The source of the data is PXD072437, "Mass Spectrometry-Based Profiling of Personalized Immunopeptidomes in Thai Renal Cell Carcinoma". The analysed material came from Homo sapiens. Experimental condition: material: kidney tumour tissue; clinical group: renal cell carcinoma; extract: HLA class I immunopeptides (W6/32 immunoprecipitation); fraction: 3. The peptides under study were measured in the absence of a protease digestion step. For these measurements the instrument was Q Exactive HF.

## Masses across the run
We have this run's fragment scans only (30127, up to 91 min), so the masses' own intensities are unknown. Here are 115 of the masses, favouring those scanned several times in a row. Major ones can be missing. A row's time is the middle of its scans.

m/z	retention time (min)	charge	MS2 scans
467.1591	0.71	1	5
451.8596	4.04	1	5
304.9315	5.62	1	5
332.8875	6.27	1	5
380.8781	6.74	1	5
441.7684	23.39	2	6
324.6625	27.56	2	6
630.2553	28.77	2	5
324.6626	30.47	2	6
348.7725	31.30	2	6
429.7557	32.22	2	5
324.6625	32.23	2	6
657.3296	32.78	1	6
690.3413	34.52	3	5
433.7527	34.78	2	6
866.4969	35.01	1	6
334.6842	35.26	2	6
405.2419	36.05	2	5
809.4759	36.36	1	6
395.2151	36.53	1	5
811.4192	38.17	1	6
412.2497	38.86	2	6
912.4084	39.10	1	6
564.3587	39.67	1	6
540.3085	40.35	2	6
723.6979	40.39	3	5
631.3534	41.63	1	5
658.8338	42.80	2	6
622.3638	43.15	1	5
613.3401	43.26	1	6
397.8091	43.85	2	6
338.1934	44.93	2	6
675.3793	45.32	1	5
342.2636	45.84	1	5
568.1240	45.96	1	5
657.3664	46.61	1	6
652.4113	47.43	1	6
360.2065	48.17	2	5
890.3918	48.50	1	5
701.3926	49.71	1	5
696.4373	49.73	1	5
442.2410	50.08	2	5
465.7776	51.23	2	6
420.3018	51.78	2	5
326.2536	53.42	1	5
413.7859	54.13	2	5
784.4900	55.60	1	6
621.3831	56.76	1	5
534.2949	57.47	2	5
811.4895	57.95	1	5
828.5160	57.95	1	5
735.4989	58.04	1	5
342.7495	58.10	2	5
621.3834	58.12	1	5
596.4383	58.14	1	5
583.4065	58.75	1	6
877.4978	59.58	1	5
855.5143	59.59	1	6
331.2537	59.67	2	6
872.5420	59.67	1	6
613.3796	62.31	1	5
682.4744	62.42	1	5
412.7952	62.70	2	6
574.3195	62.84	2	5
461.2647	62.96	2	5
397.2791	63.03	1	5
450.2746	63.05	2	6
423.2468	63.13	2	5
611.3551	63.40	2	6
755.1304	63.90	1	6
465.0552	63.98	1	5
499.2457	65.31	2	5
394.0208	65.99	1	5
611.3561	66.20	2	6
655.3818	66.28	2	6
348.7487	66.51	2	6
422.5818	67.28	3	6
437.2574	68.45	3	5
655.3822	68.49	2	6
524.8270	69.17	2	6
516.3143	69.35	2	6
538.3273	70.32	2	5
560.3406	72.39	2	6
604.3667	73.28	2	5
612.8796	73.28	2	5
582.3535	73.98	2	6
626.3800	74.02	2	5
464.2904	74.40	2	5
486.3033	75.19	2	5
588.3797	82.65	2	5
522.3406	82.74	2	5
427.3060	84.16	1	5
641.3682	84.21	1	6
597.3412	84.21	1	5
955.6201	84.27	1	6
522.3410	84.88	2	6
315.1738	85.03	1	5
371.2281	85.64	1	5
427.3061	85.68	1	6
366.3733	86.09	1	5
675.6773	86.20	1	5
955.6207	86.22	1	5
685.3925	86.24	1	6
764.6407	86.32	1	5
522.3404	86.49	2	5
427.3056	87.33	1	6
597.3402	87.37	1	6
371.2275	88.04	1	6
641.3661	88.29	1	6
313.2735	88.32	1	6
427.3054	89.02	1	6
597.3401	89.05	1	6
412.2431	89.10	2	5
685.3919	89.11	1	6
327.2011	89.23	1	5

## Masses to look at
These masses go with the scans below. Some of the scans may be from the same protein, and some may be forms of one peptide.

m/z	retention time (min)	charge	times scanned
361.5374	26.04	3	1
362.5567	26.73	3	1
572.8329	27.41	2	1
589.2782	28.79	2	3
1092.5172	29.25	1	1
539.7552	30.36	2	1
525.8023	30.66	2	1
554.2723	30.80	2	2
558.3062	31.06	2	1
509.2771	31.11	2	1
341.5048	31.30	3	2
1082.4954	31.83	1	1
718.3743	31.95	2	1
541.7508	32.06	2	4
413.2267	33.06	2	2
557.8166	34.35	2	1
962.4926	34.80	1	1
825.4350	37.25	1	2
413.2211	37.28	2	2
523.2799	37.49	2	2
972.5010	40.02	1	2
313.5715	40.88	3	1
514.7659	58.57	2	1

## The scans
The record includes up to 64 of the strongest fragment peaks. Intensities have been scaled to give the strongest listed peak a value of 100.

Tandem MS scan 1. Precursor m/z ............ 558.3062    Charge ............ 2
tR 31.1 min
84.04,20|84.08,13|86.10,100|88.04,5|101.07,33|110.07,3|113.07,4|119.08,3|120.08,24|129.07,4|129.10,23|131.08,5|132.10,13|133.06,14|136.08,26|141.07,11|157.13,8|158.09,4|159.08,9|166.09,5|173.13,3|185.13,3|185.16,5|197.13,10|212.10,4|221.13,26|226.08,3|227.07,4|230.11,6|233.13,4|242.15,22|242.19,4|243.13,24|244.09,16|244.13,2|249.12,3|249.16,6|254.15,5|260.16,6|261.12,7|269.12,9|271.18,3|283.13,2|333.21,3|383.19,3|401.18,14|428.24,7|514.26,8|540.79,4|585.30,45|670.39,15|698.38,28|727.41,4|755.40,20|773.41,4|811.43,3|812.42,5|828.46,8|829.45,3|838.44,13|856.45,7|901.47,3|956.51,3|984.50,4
Possible identities:
* REDLALGTQL: 99%
Assignments:
mz,ion
132.10,y1
260.16,y2
401.18,b3
514.26,b4
585.30,b5
698.38,b6
755.40,b7
856.45,b8
984.50,b9
242.15,y2-18
243.13,y2-17
269.12,b2-17
838.44,b8-18
670.39,a6
727.41,a7
828.46,a8
131.08,internal-GT-28
141.07,internal-GT-18
157.13,internal-LA-28
159.08,internal-GT
185.13,internal-LA
212.10,internal-TQ-18
230.11,internal-TQ
84.04,immonium E-18
86.10,immonium L/I
88.04,immonium D
101.07,immonium Q

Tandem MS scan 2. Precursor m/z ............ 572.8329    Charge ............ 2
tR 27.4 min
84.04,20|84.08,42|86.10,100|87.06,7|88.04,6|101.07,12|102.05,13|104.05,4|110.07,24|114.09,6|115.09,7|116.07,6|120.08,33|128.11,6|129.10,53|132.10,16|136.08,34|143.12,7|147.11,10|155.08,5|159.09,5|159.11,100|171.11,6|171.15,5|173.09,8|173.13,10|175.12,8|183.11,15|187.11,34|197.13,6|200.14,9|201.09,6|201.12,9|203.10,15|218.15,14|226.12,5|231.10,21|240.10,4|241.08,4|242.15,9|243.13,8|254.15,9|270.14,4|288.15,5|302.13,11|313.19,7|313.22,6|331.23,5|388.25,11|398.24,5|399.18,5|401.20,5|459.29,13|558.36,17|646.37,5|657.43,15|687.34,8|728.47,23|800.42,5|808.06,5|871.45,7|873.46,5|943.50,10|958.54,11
Possible identities:
* SVTEAVVAGIAK: 99%
Assignments:
mz,ion
147.11,y1
218.15,y2
331.23,y3
388.25,y4
459.29,y5
558.36,y6
657.43,y7
728.47,y8
958.54,y10
187.11,b2
288.15,b3
129.10,y1-18
200.14,y2-18
201.12,y2-17
313.22,y3-18
270.14,b3-18
399.18,b4-18
159.11,a2
143.12,internal-AV-28
171.11,internal-AV
173.09,internal-EA-28
201.09,internal-EA
203.10,internal-TE-28
231.10,internal-TE
242.15,internal-AGI
302.13,internal-TEA
313.19,internal-AGIA
401.20,internal-VTEA
84.04,immonium E-18
84.08,immonium K-17
86.10,immonium L/I
102.05,immonium E

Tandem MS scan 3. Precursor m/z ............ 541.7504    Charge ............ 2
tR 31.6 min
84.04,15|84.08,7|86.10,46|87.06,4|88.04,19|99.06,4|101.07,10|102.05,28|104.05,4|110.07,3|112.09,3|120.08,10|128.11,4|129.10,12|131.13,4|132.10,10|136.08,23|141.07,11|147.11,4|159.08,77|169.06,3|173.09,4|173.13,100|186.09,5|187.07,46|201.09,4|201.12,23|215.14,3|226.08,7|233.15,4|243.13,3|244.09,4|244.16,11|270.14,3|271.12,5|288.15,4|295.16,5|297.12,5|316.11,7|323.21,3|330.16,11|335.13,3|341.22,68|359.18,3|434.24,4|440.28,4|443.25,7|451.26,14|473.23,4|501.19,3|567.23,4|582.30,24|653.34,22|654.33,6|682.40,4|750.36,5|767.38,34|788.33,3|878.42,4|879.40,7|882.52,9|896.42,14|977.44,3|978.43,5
Possible identities:
* DAENAMRYI: 99%
Assignments:
mz,ion
132.10,y1
295.16,y2
451.26,y3
582.30,y4
653.34,y5
767.38,y6
896.42,y7
187.07,b2
316.11,b3
501.19,b5
788.33,b7
434.24,y3-17
750.36,y6-17
878.42,y7-18
879.40,y7-17
169.06,b2-18
88.04,a1
159.08,a2
173.09,internal-AE-28
186.09,internal-NA
201.09,internal-AE
226.08,internal-EN-18
244.09,internal-EN
359.18,internal-AMR
473.23,internal-NAMR
84.04,immonium E-18
86.10,immonium L/I
87.06,immonium N
102.05,immonium E
104.05,immonium M
112.09,immonium R-17
136.08,immonium Y

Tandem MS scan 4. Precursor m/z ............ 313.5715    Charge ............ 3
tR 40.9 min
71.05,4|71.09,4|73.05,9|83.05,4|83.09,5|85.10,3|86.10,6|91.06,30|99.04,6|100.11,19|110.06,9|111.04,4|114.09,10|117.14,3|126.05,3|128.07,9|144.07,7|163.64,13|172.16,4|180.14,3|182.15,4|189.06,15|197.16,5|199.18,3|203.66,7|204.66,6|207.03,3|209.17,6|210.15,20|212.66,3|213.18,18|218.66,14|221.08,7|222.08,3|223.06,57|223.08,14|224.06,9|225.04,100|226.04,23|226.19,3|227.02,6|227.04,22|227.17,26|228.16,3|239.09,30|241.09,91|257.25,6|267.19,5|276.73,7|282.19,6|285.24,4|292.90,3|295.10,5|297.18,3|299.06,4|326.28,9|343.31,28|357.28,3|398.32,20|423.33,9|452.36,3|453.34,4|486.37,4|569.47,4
Possible identities:
* IILLLLKI: 55%
Assignments:
mz,ion
486.37,y4
227.17,b2
453.34,b4
114.09,y1-18
209.17,b2-18
199.18,a2
86.10,immonium L/I

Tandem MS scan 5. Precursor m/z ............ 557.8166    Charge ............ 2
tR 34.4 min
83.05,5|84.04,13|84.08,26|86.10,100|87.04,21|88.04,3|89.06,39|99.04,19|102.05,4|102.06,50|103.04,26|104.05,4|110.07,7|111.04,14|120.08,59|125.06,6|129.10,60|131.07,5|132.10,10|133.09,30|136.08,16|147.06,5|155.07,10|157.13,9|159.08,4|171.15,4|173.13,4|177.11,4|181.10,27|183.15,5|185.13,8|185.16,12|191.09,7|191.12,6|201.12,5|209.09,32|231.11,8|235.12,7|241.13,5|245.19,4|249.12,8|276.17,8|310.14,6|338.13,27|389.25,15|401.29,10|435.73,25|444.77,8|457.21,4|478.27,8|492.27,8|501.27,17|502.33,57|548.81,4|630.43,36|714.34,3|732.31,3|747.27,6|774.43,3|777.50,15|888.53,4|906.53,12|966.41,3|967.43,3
Possible identities:
* (pyro)-QPEFKTRII: 99%
Assignments:
mz,ion
132.10,y1
245.19,y2
401.29,y3
502.33,y4
630.43,y5
777.50,y6
389.25,y6^2
906.53,y7
209.09,b2
338.13,b3
714.34,b6
435.73,b7^2
492.27,b8^2
888.53,y7-18
444.77,y7-18^2
84.04,a1
181.10,a2
310.14,a3
548.81,prec-18^2
276.17,internal-FK
84.08,immonium K-17
86.10,immonium L/I
102.06,immonium E
120.08,immonium F

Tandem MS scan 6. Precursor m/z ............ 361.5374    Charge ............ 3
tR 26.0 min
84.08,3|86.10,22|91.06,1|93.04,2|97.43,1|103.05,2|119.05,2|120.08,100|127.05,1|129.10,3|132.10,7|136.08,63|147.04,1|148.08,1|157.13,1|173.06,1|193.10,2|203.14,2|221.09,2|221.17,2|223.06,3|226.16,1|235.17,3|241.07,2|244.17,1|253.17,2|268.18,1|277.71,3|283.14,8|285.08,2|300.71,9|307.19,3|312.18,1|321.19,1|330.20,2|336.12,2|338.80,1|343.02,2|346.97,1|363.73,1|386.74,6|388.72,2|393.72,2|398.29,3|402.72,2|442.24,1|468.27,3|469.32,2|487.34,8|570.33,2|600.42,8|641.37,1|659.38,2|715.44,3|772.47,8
Possible identities:
* FYGDLRKAL: 99%
Assignments:
mz,ion
132.10,y1
203.14,y2
487.34,y4
244.17,y4^2
600.42,y5
300.71,y5^2
715.44,y6
772.47,y7
386.74,y7^2
468.27,y8^2
469.32,y4-18
283.14,a2
173.06,internal-GD
193.10,internal-YG-28
221.09,internal-YG
336.12,internal-YGD
398.29,internal-LRK
442.24,internal-GDLR
84.08,immonium K-17
86.10,immonium L/I
120.08,immonium F
136.08,immonium Y

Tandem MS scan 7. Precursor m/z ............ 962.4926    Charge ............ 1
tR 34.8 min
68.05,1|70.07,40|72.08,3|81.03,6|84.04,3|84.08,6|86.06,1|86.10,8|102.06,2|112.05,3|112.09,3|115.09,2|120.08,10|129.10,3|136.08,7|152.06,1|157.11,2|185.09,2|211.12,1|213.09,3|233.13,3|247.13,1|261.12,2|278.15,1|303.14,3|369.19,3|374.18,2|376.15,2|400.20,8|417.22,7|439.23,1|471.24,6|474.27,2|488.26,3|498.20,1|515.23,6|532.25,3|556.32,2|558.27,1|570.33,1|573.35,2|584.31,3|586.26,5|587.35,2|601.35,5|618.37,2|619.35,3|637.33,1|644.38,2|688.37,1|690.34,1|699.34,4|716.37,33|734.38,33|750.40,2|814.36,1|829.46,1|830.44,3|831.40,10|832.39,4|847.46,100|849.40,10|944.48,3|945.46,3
Possible identities:
* DPYRALDI: 99%
Assignments:
mz,ion
247.13,y2
587.35,y5
750.40,y6
847.46,y7
213.09,b2
376.15,b3
532.25,b4
716.37,b6
831.40,b7
570.33,y5-17
829.46,y7-18
830.44,y7-17
515.23,b4-17
586.26,b5-17
699.34,b6-17
814.36,b7-17
185.09,a2
688.37,a6
944.48,prec-18
945.46,prec-17
233.13,internal-PY-28
261.12,internal-PY
417.22,internal-PYR
488.26,internal-PYRA
601.35,internal-PYRAL
70.07,immonium P
86.10,immonium L/I
112.09,immonium R-17
136.08,immonium Y

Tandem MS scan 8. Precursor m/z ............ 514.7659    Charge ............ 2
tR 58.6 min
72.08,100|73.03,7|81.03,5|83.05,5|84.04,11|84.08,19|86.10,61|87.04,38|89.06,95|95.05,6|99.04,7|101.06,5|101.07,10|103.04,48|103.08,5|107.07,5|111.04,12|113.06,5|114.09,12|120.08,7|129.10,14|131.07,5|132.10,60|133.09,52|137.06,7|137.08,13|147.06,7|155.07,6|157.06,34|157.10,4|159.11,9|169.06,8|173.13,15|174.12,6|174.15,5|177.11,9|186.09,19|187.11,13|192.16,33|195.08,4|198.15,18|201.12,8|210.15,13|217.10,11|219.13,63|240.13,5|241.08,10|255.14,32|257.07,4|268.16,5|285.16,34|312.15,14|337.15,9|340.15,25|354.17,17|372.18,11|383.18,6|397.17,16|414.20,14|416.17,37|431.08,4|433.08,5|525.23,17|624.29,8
Possible identities:
* (pyro)-QEVGQVSVSL: 99%
Assignments:
mz,ion
132.10,y1
219.13,y2
241.08,b2
340.15,b3
397.17,b4
525.23,b5
624.29,b6
114.09,y1-18
201.12,y2-18
84.04,a1
312.15,a3
285.16,internal-VGQ
372.18,internal-GQVS
414.20,internal-EVGQ
72.08,immonium V
86.10,immonium L/I
101.07,immonium Q

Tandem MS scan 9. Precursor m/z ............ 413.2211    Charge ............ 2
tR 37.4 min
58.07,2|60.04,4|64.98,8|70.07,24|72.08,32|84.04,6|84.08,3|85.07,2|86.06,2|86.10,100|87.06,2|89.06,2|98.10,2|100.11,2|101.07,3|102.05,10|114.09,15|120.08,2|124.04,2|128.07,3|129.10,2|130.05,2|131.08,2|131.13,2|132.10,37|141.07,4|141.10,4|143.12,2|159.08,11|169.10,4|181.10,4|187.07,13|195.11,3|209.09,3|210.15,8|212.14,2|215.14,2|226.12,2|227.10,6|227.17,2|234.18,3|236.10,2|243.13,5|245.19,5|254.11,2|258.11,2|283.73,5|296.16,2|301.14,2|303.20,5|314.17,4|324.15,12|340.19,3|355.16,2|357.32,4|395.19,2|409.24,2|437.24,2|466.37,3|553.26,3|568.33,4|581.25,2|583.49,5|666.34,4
Possible identities:
* GEAPPELL: 95%
Assignments:
mz,ion
132.10,y1
245.19,y2
568.33,y5
187.07,b2
258.11,b3
355.16,b4
581.25,b6
114.09,y1-18
227.17,y2-18
159.08,a2
553.26,a6
141.10,internal-AP-28
169.10,internal-AP
195.11,internal-PP
209.09,internal-PE-18
215.14,internal-EL-28
227.10,internal-PE
243.13,internal-EL
324.15,internal-PPE
340.19,internal-PEL
395.19,internal-EAPP
437.24,internal-PPEL
70.07,immonium P
84.04,immonium E-18
86.10,immonium L/I
102.05,immonium E

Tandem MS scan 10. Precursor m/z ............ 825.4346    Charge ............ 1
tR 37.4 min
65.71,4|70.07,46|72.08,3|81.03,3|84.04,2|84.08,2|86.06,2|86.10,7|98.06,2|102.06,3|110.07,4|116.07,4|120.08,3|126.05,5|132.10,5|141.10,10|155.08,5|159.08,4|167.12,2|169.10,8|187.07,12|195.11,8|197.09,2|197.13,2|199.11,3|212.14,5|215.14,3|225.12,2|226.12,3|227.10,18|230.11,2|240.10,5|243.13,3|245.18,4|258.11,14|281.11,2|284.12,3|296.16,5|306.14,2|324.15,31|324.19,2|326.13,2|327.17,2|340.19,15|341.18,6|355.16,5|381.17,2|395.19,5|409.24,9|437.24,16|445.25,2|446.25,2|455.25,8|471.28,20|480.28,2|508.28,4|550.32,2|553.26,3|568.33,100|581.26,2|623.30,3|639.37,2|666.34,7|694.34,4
Same neutral mass as scan 9, in a different charge state and at about the same time. Recurring here: scan 9's b2, b3, b4, b6, y1, y2 and y5.
Possible identities:
* GEAPPELL: 99%
Assignments:
mz,ion
132.10,y1
245.18,y2
471.28,y4
568.33,y5
639.37,y6
187.07,b2
258.11,b3
355.16,b4
581.26,b6
694.34,b7
550.32,y5-18
159.08,a2
230.11,a3
327.17,a4
553.26,a6
666.34,a7
141.10,internal-AP-28
167.12,internal-PP-28
169.10,internal-AP
195.11,internal-PP
199.11,internal-PE-28
215.14,internal-EL-28
225.12,internal-EL-18
227.10,internal-PE
243.13,internal-EL
306.14,internal-PPE-18
324.15,internal-PPE
340.19,internal-PEL
395.19,internal-EAPP
437.24,internal-PPEL
70.07,immonium P
84.04,immonium E-18
86.10,immonium L/I
102.06,immonium E

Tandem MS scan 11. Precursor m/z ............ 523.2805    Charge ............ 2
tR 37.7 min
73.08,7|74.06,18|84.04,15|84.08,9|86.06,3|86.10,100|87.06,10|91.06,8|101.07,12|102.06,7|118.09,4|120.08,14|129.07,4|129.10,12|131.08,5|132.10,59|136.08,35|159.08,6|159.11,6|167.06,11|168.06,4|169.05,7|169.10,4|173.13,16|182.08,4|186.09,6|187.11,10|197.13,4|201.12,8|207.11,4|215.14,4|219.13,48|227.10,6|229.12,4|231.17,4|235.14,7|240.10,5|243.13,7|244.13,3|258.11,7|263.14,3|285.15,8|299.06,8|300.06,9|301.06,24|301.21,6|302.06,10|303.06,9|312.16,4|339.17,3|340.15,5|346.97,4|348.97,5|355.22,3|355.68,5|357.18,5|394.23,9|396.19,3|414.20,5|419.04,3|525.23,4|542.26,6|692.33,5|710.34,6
Compared with scan 8, the neutral mass is about 17.03 Da heavier. Recurring here: that scan's y1 and y2. Shifted by that mass: that scan's b2 to 258.11, b3 to 357.18, b4 to 414.20, b5 to 542.26.
Possible identities:
* QEVGQVSVSL: 99%
Assignments:
mz,ion
132.10,y1
219.13,y2
258.11,b2
357.18,b3
414.20,b4
542.26,b5
201.12,y2-18
240.10,b2-18
339.17,b3-18
340.15,b3-17
396.19,b4-18
525.23,b5-17
710.34,b7-18
101.07,a1
159.11,internal-VS-28
169.10,internal-VS-18
186.09,internal-GQ
187.11,internal-VS
229.12,internal-EV
285.15,internal-VGQ
84.04,immonium E-18
86.10,immonium L/I
102.06,immonium E

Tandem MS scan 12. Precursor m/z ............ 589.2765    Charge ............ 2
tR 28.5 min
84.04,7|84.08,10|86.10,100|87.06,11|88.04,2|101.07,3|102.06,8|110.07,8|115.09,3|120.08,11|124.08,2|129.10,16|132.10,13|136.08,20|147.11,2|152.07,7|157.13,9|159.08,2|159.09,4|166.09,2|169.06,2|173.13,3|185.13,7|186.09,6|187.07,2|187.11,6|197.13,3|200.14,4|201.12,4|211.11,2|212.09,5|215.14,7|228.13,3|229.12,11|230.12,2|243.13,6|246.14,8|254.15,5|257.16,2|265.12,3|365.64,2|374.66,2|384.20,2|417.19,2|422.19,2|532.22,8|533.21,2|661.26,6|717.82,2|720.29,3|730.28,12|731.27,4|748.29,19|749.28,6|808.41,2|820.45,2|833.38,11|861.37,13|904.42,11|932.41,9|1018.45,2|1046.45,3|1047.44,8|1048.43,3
Possible identities:
* REMDESLANL: 90%
Assignments:
mz,ion
132.10,y1
246.14,y2
417.19,b3
532.22,b4
661.26,b5
748.29,b6
861.37,b7
932.41,b8
1046.45,b9
228.13,y2-18
229.12,y2-17
730.28,b6-18
365.64,b6-18^2
422.19,b7-18^2
720.29,a6
833.38,a7
904.42,a8
1018.45,a9
157.13,internal-LA-28
173.13,internal-SL-28
185.13,internal-LA
186.09,internal-AN
201.12,internal-SL
84.04,immonium E-18
86.10,immonium L/I
87.06,immonium N
88.04,immonium D
102.06,immonium E

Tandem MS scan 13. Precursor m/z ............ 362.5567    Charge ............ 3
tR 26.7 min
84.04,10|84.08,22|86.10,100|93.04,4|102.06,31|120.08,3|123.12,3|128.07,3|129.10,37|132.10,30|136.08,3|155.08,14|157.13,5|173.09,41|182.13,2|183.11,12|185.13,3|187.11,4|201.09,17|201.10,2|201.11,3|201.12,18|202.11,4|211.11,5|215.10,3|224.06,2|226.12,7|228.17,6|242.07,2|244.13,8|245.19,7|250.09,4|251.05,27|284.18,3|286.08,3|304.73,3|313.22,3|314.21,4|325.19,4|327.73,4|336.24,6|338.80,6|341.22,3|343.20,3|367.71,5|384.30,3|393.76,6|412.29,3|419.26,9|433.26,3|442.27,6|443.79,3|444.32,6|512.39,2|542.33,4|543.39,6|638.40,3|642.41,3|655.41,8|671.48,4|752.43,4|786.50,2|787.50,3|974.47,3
Possible identities:
* AEVDKVKALL: 99%
Assignments:
mz,ion
132.10,y1
245.19,y2
444.32,y4
543.39,y5
671.48,y6
336.24,y6^2
786.50,y7
393.76,y7^2
201.09,b2
327.73,y6-17^2
752.43,b7-18
173.09,a2
157.13,internal-AL-28
185.13,internal-AL
187.11,internal-VD-28
215.10,internal-VD
228.17,internal-KV
244.13,internal-DK
313.22,internal-KAL
343.20,internal-VDK
442.27,internal-VDKV
84.04,immonium E-18
84.08,immonium K-17
86.10,immonium L/I
102.06,immonium E

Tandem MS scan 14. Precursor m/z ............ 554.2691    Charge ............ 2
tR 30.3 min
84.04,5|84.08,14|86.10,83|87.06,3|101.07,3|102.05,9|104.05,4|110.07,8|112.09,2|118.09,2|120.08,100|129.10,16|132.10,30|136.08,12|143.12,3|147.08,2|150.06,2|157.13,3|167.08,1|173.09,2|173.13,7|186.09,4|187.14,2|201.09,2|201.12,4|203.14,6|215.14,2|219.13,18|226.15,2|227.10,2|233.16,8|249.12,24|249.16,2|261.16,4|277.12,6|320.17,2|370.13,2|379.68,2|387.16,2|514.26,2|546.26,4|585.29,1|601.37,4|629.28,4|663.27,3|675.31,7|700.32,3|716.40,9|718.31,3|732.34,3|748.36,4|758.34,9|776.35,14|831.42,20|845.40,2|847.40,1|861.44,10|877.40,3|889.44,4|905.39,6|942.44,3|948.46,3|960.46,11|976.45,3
Possible identities:
* FEDDRIEAL: 99%
Assignments:
mz,ion
132.10,y1
203.14,y2
601.37,y5
716.40,y6
831.42,y7
960.46,y8
277.12,b2
663.27,b5
776.35,b6
905.39,b7
976.45,b8
942.44,y8-18
758.34,b6-18
379.68,b6-18^2
249.12,a2
748.36,a6
877.40,a7
173.09,internal-EA-28
201.09,internal-EA
387.16,internal-DDR
514.26,internal-DRIE
84.04,immonium E-18
86.10,immonium L/I
102.05,immonium E
112.09,immonium R-17
120.08,immonium F

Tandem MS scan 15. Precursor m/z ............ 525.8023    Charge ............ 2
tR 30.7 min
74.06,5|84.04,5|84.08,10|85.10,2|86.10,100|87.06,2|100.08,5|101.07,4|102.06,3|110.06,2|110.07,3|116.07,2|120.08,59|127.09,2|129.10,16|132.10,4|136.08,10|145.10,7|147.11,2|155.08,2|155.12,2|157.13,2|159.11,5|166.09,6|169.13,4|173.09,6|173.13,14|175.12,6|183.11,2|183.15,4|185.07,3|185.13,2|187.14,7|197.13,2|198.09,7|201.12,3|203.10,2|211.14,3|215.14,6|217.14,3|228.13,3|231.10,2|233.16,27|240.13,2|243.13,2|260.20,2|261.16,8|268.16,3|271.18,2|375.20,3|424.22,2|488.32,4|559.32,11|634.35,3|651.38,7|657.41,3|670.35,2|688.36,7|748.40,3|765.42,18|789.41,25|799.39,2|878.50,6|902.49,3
Possible identities:
* ATINYSLLR: 90%
* TAINYLLSR: 5%
More than one peptide fits the precursor and some of the fragments.
Assignments, assuming the first:
mz,ion
175.12,y1
488.32,y4
651.38,y5
765.42,y6
878.50,y7
173.09,b2
271.18,y2-17
634.35,y5-17
748.40,y6-17
155.08,b2-18
268.16,b3-18
145.10,a2
74.06,immonium T
86.10,immonium L/I
87.06,immonium N
136.08,immonium Y

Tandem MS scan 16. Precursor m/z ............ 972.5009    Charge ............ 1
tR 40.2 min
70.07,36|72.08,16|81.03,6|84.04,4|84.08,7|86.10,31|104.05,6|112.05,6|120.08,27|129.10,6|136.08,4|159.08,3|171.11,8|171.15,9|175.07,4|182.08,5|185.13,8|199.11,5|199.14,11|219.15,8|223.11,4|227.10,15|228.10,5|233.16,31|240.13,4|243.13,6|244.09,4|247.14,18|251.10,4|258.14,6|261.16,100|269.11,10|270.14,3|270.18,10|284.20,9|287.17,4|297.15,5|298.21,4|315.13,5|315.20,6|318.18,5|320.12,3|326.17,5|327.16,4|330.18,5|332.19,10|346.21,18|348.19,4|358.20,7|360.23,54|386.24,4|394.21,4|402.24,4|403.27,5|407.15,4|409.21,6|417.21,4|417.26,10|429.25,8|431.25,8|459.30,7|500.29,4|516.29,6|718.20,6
Possible identities:
* IFVVASSSY: 90%
* LFSIDKSY: 5%
More than one peptide fits the precursor and some of the fragments.
Assignments, assuming the first:
mz,ion
182.08,y1
269.11,y2
261.16,b2
360.23,b3
459.30,b4
251.10,y2-18
233.16,a2
159.08,internal-AS
171.11,internal-VA
171.15,internal-VV-28
175.07,internal-SS
199.14,internal-VV
219.15,internal-FV-28
240.13,internal-VAS-18
247.14,internal-FV
258.14,internal-VAS
270.18,internal-VVA
346.21,internal-FVV
72.08,immonium V
86.10,immonium L/I
120.08,immonium F
136.08,immonium Y

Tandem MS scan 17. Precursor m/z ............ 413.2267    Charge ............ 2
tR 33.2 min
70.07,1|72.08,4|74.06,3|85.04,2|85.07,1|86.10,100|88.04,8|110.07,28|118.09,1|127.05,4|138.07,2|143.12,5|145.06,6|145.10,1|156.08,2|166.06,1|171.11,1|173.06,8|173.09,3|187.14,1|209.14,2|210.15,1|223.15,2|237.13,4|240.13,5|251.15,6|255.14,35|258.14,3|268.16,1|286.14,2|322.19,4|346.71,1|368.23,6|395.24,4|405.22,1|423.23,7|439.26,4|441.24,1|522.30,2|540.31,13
Possible identities:
* DGLTALHV: 99%
Assignments:
mz,ion
118.09,y1
255.14,y2
368.23,y3
439.26,y4
540.31,y5
173.06,b2
286.14,b3
237.13,y2-18
522.30,y5-18
346.71,y7-18^2
88.04,a1
145.06,a2
258.14,a3
143.12,internal-GL-28
145.10,internal-TA-28
171.11,internal-GL
173.09,internal-TA
223.15,internal-LH-28
251.15,internal-LH
322.19,internal-ALH
423.23,internal-TALH
72.08,immonium V
74.06,immonium T
86.10,immonium L/I
110.07,immonium H

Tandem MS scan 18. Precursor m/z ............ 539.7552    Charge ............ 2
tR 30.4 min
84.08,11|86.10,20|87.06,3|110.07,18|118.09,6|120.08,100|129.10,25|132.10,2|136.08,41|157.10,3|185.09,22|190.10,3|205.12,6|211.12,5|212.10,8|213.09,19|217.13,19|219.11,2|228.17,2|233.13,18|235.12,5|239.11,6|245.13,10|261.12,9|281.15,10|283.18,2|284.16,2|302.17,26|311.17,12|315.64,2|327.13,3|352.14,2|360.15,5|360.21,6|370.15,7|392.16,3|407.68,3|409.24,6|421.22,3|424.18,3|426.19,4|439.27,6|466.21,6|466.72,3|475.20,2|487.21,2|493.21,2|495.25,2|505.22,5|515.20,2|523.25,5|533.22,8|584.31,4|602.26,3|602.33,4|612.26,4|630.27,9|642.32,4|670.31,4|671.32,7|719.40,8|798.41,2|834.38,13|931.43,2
Possible identities:
* FPYMTHPSV: 99%
Assignments:
mz,ion
118.09,y1
205.12,y2
302.17,y3
671.32,y6
834.38,y7
931.43,y8
466.21,y8^2
245.13,b2
284.16,y3-18
421.22,y4-18
217.13,a2
157.10,internal-PS-28
185.09,internal-PS
211.12,internal-TH-28
233.13,internal-PY-28
235.12,internal-HP
239.11,internal-TH
261.12,internal-PY
352.14,internal-MTH-18
370.15,internal-MTH
392.16,internal-PYM
493.21,internal-PYMT
533.22,internal-YMTH
630.27,internal-PYMTH
110.07,immonium H
120.08,immonium F
136.08,immonium Y

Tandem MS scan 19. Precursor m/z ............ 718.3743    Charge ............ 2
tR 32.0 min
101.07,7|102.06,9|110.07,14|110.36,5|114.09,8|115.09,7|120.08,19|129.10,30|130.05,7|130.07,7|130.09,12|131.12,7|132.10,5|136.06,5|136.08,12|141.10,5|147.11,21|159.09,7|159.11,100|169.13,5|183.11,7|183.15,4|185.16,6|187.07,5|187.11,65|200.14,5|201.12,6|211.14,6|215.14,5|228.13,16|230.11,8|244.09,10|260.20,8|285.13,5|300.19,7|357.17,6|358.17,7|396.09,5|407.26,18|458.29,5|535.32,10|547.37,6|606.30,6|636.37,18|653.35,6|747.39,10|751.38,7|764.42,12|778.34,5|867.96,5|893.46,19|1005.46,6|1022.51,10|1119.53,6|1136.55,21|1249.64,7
Possible identities:
* SVLNEEQTQFLK: 99%
Assignments:
mz,ion
147.11,y1
260.20,y2
407.26,y3
535.32,y4
636.37,y5
764.42,y6
893.46,y7
1022.51,y8
1136.55,y9
1249.64,y10
187.11,b2
300.19,b3
129.10,y1-18
130.09,y1-17
747.39,y6-17
1119.53,y9-17
159.11,a2
200.14,internal-LN-28
228.13,internal-LN
230.11,internal-QT
244.09,internal-NE
357.17,internal-LNE
358.17,internal-QTQ
101.07,immonium Q
102.06,immonium E
120.08,immonium F

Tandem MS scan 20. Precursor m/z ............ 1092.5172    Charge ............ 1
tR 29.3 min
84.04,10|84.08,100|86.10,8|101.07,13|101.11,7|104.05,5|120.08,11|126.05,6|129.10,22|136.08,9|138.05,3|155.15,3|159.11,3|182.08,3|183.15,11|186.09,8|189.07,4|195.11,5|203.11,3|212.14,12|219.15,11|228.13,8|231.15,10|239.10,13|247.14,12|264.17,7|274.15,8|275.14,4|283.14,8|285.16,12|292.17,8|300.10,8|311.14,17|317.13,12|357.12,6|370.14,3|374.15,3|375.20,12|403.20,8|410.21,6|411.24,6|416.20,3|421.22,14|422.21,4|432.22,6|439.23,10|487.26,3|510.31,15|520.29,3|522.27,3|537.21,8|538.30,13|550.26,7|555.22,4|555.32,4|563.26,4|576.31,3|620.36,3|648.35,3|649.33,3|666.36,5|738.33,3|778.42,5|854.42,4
Possible identities:
* KYFVQGMGY: 99%
Assignments:
mz,ion
182.08,y1
239.10,y2
370.14,y3
555.22,y5
292.17,b2
439.23,b3
538.30,b4
666.36,b5
854.42,b7
520.29,b4-18
648.35,b5-18
649.33,b5-17
101.11,a1
264.17,a2
411.24,a3
510.31,a4
285.16,internal-VQG
317.13,internal-QGM
374.15,internal-QGMG
375.20,internal-FVQ
410.21,internal-YFV
416.20,internal-VQGM
432.22,internal-FVQG
84.04,immonium Q-17
84.08,immonium K-17
101.07,immonium Q
104.05,immonium M
120.08,immonium F
136.08,immonium Y

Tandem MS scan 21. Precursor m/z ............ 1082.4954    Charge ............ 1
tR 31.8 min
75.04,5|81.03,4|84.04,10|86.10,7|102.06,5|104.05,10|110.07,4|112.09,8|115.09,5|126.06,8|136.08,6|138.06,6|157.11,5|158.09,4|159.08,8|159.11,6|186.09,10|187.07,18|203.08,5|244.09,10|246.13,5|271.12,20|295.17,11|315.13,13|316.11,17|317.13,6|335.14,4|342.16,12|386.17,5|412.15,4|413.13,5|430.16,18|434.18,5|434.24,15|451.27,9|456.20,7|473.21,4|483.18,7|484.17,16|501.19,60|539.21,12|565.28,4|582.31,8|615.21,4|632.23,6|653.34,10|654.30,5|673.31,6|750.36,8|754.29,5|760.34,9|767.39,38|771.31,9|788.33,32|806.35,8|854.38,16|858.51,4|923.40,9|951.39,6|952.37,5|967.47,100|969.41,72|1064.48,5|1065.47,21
Same neutral mass as scan 3, at another charge and at about the same time. Recurring here: that scan's b3, b5, b7, y2, y3, y4, y5 and y6.
Possible identities:
* DAENAMRYI: 99%
Assignments:
mz,ion
295.17,y2
451.27,y3
582.31,y4
653.34,y5
767.39,y6
967.47,y8
187.07,b2
316.11,b3
430.16,b4
501.19,b5
632.23,b6
788.33,b7
951.39,b8
565.28,y4-17
750.36,y6-17
412.15,b4-18
413.13,b4-17
483.18,b5-18
484.17,b5-17
615.21,b6-17
771.31,b7-17
159.08,a2
760.34,a7
923.40,a8
1064.48,prec-18
1065.47,prec-17
158.09,internal-NA-28
186.09,internal-NA
203.08,internal-AM
244.09,internal-EN
315.13,internal-AEN
317.13,internal-NAM
386.17,internal-AENA
84.04,immonium E-18
86.10,immonium L/I
102.06,immonium E
104.05,immonium M
112.09,immonium R-17
136.08,immonium Y

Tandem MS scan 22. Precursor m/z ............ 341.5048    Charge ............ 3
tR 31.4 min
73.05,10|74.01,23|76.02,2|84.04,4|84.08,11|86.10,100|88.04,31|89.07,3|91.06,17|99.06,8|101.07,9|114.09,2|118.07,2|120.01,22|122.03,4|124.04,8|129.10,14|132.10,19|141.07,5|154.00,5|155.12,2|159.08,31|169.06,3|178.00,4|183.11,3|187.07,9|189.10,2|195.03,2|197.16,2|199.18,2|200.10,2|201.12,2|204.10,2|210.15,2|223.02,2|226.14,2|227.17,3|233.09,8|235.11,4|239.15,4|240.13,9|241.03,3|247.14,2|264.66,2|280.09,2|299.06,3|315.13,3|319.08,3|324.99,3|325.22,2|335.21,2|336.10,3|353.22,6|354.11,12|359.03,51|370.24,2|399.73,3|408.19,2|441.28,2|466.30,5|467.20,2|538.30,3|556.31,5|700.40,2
Possible identities:
* SINQLITMC: 95%
Assignments:
mz,ion
122.03,y1
354.11,y3
467.20,y4
201.12,b2
556.31,b5
336.10,y3-18
183.11,b2-18
538.30,b5-18
84.04,immonium Q-17
86.10,immonium L/I
101.07,immonium Q

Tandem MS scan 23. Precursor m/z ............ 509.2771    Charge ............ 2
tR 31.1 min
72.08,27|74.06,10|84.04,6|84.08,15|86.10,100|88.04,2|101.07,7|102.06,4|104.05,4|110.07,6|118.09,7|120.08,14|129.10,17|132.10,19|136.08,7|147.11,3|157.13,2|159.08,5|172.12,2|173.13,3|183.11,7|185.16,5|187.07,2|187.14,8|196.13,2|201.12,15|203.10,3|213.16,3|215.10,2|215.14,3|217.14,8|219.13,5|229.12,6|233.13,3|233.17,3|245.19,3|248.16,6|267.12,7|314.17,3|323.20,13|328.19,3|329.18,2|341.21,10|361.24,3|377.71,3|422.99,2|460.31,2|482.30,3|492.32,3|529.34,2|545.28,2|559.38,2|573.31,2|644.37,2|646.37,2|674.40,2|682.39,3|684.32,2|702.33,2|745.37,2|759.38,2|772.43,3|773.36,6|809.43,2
Possible identities:
* KEDIDTALL: 60%
* SLSVEDAAIL: 10%
More than one peptide fits the precursor and some of the fragments.
Assignments, assuming the first:
mz,ion
132.10,y1
245.19,y2
702.33,b6
773.36,b7
684.32,b6-18
745.37,a7
74.06,immonium T
84.04,immonium E-18
84.08,immonium K-17
86.10,immonium L/I
88.04,immonium D
102.06,immonium E

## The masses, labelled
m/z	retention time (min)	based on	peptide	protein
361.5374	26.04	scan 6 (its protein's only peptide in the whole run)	FYGDLRKAL	STARD4 (rests on one peptide)
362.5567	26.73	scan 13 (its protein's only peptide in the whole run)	AEVDKVKALL	DHX30 (rests on one peptide)
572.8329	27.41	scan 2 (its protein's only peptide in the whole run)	SVTEAVVAGIAK	GART (rests on one peptide)
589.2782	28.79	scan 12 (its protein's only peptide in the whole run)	REMDESLANL	KDM1A (rests on one peptide)
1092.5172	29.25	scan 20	KYFVQGMGY	NDRG1
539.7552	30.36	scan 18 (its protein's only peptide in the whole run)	FPYMTHPSV	ATXN2 (rests on one peptide)
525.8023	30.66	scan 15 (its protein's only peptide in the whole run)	ATINYSLLR	CEP192 (rests on one peptide)
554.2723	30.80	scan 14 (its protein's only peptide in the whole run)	FEDDRIEAL	PITRM1 (rests on one peptide)
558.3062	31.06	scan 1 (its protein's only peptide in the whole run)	REDLALGTQL	FHOD3 (rests on one peptide)
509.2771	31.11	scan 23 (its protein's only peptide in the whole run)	KEDIDTALL (uncertain)	TGFBRAP1, if the peptide is right (rests on one peptide)
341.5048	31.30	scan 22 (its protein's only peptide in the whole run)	SINQLITMC	TLN1 (rests on one peptide)
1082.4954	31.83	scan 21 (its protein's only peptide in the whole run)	DAENAMRYI	NCBP2 (rests on one peptide)
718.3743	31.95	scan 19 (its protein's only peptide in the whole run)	SVLNEEQTQFLK	ACADVL (rests on one peptide)
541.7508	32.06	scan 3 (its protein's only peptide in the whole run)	DAENAMRYI	NCBP2 (rests on one peptide)
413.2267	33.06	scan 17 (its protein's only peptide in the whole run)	DGLTALHV	BCL3 (rests on one peptide)
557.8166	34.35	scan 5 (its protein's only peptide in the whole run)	(pyro)-QPEFKTRII	RIGI (rests on one peptide)
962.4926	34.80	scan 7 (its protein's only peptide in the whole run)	DPYRALDI	AP3D1 (rests on one peptide)
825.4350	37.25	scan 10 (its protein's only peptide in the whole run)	GEAPPELL	TAPBP (rests on one peptide)
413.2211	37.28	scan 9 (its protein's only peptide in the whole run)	GEAPPELL	TAPBP (rests on one peptide)
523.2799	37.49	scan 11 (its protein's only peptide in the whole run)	QEVGQVSVSL	ITGAV (rests on one peptide)
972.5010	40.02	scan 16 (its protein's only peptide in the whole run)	IFVVASSSY	GNAS (rests on one peptide)
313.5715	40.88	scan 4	IILLLLKI (uncertain)	-
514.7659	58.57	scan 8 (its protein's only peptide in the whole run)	(pyro)-QEVGQVSVSL	ITGAV (rests on one peptide)